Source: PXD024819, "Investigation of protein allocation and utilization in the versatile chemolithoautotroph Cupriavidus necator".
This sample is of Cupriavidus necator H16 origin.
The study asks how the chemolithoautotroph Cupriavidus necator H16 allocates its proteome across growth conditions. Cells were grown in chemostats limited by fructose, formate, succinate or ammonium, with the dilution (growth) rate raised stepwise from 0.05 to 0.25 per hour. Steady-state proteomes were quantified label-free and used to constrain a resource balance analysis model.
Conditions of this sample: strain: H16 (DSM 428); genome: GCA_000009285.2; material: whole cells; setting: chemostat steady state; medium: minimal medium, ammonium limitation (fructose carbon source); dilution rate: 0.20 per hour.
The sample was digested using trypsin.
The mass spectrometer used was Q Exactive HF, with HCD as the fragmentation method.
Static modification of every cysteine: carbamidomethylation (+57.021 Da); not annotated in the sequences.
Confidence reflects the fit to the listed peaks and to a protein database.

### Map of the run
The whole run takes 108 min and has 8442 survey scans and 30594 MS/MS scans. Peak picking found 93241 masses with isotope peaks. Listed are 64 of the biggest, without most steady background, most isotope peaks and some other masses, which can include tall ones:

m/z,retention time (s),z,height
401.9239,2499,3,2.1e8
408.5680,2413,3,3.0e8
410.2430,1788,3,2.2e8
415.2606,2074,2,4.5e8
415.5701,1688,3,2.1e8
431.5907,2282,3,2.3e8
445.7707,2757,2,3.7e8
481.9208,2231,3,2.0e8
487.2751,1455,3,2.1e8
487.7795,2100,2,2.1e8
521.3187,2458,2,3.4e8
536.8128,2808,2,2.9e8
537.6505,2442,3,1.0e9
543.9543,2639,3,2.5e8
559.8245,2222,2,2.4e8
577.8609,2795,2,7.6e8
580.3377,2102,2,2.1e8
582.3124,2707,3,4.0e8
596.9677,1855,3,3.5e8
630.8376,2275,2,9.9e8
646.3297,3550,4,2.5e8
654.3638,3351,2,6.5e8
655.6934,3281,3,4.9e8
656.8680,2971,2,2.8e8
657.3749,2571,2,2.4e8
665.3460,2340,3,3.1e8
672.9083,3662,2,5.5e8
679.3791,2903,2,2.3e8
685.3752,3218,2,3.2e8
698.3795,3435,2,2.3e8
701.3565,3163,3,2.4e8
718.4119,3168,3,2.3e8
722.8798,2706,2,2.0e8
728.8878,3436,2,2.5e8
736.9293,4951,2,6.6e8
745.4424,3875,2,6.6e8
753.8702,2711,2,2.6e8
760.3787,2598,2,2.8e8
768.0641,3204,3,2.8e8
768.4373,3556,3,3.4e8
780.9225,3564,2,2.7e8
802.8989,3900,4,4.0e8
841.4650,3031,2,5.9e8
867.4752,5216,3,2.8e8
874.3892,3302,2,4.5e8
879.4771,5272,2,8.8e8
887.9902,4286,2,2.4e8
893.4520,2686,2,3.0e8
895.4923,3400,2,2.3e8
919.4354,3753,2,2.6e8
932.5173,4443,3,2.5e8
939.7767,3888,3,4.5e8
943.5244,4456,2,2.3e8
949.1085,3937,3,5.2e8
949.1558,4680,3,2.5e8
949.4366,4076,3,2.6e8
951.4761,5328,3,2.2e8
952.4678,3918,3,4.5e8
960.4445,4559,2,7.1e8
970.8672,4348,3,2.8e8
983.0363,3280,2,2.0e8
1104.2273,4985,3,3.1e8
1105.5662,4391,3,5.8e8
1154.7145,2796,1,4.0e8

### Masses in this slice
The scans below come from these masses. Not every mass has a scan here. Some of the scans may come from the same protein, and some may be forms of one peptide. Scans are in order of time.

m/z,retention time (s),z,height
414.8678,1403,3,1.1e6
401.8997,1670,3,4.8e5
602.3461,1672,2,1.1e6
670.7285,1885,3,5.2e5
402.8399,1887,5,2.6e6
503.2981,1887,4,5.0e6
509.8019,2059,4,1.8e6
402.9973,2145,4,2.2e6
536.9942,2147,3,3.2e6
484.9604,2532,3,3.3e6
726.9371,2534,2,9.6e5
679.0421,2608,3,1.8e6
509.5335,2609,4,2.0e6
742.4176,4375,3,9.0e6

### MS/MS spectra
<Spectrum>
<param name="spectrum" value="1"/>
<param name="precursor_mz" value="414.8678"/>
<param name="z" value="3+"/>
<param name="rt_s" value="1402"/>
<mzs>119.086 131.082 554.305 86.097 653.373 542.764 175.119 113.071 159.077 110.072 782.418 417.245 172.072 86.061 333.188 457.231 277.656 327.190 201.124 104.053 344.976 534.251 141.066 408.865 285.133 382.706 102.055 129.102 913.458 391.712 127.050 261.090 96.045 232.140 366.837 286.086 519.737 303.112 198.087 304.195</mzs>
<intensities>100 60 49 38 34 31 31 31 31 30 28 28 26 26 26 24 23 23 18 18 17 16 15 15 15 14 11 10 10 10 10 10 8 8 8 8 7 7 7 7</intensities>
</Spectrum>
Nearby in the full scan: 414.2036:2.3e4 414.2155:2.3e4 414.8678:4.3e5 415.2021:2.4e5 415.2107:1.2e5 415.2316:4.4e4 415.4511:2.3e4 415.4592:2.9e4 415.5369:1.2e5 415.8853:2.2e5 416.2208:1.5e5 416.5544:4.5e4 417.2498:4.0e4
Labelled peaks: 131.08 is a2; 554.31 is y4; 86.10 is imm L/I; 653.37 is y5; 542.76 is y9++; 175.12 is y1; 159.08 is b2; 110.07 is imm H; 782.42 is y6; 417.25 is y3; 172.07 is GN internal; 457.23 is y7++; 277.66 is y4++; 327.19 is y5++; 104.05 is imm M; 534.25 is y9-NH3++; 141.07 is b2-H2O; 408.87 is prec-H2O+++; 382.71 is y6-H2O++; 102.06 is imm E; 913.46 is y7; 391.71 is y6++; 261.09 is ME internal; 303.11 is GNM internal; 198.09 is b3-H2O
Match: GTGNMEVHLER (0.99)

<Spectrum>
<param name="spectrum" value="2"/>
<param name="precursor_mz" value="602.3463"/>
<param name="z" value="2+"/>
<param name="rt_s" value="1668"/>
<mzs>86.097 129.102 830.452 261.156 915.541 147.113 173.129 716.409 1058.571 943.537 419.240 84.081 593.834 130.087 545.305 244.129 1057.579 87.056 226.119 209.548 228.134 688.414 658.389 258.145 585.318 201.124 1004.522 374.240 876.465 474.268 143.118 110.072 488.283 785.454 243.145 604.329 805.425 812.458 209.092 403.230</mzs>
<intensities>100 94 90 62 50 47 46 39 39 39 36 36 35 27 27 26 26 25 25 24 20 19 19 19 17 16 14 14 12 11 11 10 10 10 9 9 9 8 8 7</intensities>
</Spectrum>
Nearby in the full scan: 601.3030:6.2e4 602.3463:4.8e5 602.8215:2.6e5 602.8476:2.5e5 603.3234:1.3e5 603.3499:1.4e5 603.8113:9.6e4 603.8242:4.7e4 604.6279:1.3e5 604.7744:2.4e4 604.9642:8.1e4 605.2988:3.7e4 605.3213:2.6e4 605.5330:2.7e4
Labelled peaks: 86.10 is imm L/I; 129.10 is y1-H2O; 830.45 is b7; 261.16 is y2; 915.54 is a8; 147.11 is y1; 716.41 is b6; 943.54 is b8; 419.24 is b3; 84.08 is imm K-NH3; 593.83 is prec-NH3++; 130.09 is y1-NH3; 244.13 is y2-NH3; 1057.58 is b9; 87.06 is imm N; 228.13 is IN internal; 688.41 is a6; 585.32 is b5-H2O; 374.24 is y3; 488.28 is y4; 785.45 is y7; 243.15 is y2-H2O
Match: RVYPSINLNK (0.99)
Probable co-eluting peptide: SLGAAM[Oxidation]IAAGQAK [z=2] - 201.12 is b2; 258.15 is b3; 403.23 is y4; 474.27 is y5; 545.31 is y6; 658.39 is y7; 805.43 is y8; 876.47 is y9; 1004.52 is y11

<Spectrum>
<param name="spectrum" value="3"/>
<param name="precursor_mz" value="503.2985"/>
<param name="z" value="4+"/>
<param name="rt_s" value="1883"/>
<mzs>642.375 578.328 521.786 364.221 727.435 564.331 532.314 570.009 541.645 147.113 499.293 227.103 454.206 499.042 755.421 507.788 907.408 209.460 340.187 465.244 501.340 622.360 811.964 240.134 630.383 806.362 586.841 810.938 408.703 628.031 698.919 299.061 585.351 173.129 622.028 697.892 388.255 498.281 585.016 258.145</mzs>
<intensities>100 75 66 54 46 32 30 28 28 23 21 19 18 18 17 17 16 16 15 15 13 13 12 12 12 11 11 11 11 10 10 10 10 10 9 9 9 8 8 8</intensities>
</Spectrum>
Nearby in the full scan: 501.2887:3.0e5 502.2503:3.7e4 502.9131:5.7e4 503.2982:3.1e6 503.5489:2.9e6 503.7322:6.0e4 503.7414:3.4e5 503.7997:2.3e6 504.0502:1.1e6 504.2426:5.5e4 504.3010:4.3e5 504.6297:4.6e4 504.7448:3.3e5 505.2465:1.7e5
Labelled peaks: 642.38 is b11++; 578.33 is b10++; 521.79 is b9++; 364.22 is y6++; 727.44 is y6; 541.65 is b14+++; 147.11 is y1; 499.29 is prec-NH3++++ isotope; 227.10 is PE internal; 499.04 is prec-NH3++++; 755.42 is b13++; 340.19 is PEI internal; 465.24 is b8++; 501.34 is y4; 622.36 is b16+++ isotope; 811.96 is b14++; 630.38 is y5; 408.70 is b7++; 622.03 is b16+++; 388.26 is y3; 258.15 is y2-NH3
Match: SGTRREELLIKPEILQK (0.99)

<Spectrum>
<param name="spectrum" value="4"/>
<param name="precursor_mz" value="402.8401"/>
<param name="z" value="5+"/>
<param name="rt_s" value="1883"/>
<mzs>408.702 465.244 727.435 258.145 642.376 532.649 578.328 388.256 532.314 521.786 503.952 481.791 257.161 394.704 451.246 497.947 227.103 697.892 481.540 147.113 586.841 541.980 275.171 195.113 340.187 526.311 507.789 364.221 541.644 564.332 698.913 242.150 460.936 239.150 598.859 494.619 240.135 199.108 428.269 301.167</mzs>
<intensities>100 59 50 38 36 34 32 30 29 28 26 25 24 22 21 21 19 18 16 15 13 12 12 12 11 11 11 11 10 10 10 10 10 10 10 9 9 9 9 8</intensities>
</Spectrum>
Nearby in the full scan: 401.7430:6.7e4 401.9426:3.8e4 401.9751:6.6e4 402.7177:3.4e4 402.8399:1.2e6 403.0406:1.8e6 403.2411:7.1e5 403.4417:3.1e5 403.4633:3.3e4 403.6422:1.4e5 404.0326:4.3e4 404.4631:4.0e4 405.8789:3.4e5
The same neutral mass as scan 3, in a different charge state and at about the same time. The peaks in common include that scan's b9++, b10++, b11++, b14+++, y1, y3, y6 and y6++.
Labelled peaks: 408.70 is b7++; 465.24 is b8++; 727.44 is y6; 258.15 is y2-NH3; 642.38 is b11++; 578.33 is b10++; 388.26 is y3; 521.79 is b9++; 503.95 is b13+++; 257.16 is y2-H2O; 227.10 is PE internal; 147.11 is y1; 541.98 is b14+++ isotope; 275.17 is y2; 340.19 is PEI internal; 364.22 is y6++; 541.64 is b14+++; 242.15 is LQ internal; 460.94 is b12+++; 199.11 is PE-CO internal; 428.27 is y7++
Match: SGTRREELLIKPEILQK (0.99)

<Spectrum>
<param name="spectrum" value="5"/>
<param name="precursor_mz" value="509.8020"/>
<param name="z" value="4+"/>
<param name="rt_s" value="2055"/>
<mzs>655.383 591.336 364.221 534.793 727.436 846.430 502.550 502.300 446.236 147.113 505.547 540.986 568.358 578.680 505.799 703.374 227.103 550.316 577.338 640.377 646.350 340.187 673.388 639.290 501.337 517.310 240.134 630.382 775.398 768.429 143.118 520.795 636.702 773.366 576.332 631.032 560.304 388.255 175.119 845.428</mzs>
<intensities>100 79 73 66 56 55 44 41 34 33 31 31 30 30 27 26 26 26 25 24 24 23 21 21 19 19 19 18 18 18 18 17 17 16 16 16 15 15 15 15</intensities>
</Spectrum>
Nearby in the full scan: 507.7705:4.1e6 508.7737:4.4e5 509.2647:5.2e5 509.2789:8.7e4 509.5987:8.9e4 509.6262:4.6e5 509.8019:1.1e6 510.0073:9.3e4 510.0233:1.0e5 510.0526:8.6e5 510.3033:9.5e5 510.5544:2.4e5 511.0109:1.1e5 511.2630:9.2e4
Labelled peaks: 655.38 is b11++; 591.34 is b10++; 364.22 is y6++; 534.79 is b9++; 727.44 is y6; 147.11 is y1; 505.55 is prec-NH3++++; 505.80 is prec-NH3++++ isotope; 227.10 is PE internal; 550.32 is b14+++; 340.19 is PEI internal; 501.34 is y4; 630.38 is y5; 768.43 is b13++; 388.26 is y3
Match: [Delta:H(2)C(2)]-SGTRREELLIKPEILQK (0.25)

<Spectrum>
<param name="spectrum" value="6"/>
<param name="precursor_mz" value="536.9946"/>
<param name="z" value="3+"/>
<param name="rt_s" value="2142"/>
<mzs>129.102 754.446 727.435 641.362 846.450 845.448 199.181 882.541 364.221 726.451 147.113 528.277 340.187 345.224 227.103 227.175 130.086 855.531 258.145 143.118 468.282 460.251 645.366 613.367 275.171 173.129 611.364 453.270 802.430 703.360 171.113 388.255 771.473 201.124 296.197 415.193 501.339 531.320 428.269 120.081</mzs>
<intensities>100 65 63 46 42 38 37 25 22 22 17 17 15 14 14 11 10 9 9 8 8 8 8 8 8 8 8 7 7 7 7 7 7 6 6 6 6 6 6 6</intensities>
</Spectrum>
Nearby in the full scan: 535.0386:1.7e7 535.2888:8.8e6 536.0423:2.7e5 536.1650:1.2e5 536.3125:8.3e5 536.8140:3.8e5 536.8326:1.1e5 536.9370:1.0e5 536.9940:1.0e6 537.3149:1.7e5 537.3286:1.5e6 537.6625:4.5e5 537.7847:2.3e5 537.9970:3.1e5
Relative to scan 4, the neutral mass is about 401.20 Da lighter. Recurring here: scan 4's y1, y2, y3, y6, y6++ and y7++.
Labelled peaks: 129.10 is y1-H2O; 754.45 is b6; 727.44 is y6; 641.36 is b5; 199.18 is LL-CO internal; 882.54 is b7; 364.22 is y6++; 726.45 is a6; 147.11 is y1; 528.28 is b4; 340.19 is PEI internal; 227.10 is PE internal; 227.18 is LL internal; 130.09 is y1-NH3; 855.53 is y7; 258.15 is y2-NH3; 468.28 is IKPE internal; 613.37 is a5; 275.17 is y2; 611.36 is b10++; 453.27 is PEIL internal; 388.26 is y3; 415.19 is b3; 501.34 is y4; 531.32 is prec-NH3+++; 428.27 is y7++
Match: REELLIKPEILQK (0.99)

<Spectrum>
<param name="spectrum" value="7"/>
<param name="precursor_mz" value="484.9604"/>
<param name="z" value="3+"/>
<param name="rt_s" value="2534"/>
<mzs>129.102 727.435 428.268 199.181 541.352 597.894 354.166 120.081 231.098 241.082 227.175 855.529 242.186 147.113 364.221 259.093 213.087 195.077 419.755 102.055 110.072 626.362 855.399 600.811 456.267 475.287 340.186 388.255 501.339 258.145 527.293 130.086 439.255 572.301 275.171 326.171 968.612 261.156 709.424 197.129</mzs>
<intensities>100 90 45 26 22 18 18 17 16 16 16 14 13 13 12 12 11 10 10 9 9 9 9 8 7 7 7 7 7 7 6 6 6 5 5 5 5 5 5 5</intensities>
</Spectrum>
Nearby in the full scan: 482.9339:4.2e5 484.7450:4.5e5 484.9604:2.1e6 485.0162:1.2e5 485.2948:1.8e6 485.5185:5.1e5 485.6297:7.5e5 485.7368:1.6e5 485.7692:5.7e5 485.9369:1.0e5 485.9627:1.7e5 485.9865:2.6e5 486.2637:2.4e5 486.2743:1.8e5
Relative to scan 6, this peptide measures about 156.10 Da lighter. Recurring here: scan 6's y1, y2, y3, y4, y6, y6++, y7 and y7++. Shifted by that mass: scan 6's b3 to 259.09 (b2 here).
Labelled peaks: 129.10 is y1-H2O; 727.44 is y6; 428.27 is y7++; 199.18 is LL-CO internal; 541.35 is y9++; 597.89 is y10++; 354.17 is b3-H2O; 231.10 is a2; 241.08 is b2-H2O; 227.18 is LL internal; 855.53 is y7; 242.19 is IK internal; 147.11 is y1; 364.22 is y6++; 259.09 is b2; 419.76 is y7-NH3++; 102.06 is a1; 340.19 is PEI internal; 388.26 is y3; 501.34 is y4; 258.15 is y2-NH3; 130.09 is y1-NH3; 275.17 is y2; 968.61 is y8
Match: EELLIKPEILQK (0.99)

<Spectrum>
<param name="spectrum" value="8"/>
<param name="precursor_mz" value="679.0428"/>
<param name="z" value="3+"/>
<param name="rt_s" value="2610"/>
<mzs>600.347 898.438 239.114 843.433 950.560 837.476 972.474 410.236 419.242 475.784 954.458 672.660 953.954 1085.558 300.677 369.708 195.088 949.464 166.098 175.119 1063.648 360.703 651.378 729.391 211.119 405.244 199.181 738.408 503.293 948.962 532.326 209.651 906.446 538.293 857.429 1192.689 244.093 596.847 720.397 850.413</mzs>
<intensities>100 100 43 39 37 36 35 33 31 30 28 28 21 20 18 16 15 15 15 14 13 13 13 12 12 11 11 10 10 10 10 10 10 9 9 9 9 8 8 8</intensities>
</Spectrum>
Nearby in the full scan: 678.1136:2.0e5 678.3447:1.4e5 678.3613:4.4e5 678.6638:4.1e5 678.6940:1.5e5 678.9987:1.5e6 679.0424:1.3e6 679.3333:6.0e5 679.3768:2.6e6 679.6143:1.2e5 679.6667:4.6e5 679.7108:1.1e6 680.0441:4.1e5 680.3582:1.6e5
Labelled peaks: 600.35 is y6; 843.43 is y8; 950.56 is b8; 837.48 is b7; 972.47 is y9; 410.24 is b7-H2O++; 419.24 is b7++; 475.78 is b8++; 954.46 is y9-H2O; 1085.56 is y10; 300.68 is y6++; 369.71 is b6++; 175.12 is y1; 1063.65 is b9; 360.70 is b6-H2O++; 651.38 is b5; 729.39 is y7; 738.41 is b6; 503.29 is y5; 532.33 is b9++; 538.29 is b4; 1192.69 is b10; 244.09 is EN internal; 596.85 is b10++; 720.40 is b6-H2O
Match: MRHIISVLLENEPGALSR (0.99)

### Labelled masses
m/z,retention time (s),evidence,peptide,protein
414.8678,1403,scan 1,GTGNMEVHLER,rho
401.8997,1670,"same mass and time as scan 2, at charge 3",RVYPSINLNK,rho
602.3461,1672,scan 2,RVYPSINLNK,rho
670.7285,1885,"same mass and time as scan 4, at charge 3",SGTRREELLIKPEILQK,rho
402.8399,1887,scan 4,SGTRREELLIKPEILQK,rho
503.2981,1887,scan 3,SGTRREELLIKPEILQK,rho
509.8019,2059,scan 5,[Delta:H(2)C(2)]-SGTRREELLIKPEILQK (only a guess),"rho, if the peptide is right"
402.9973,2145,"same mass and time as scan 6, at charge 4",REELLIKPEILQK,rho
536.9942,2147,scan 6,REELLIKPEILQK,rho
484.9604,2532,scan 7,EELLIKPEILQK,rho
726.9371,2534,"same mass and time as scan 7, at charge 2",EELLIKPEILQK,rho
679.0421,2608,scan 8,MRHIISVLLENEPGALSR,ilvH
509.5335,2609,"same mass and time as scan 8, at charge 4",MRHIISVLLENEPGALSR,ilvH
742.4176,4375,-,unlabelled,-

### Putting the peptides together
- Scans 1, 2, 3, 4, 6 and 7: 5 peptides of Transcription termination factor Rho (rho, A0AAE5ZEC5). These scans cover residues 337-347 and 353-379 of its 420 residues. Scan 5 may belong here too.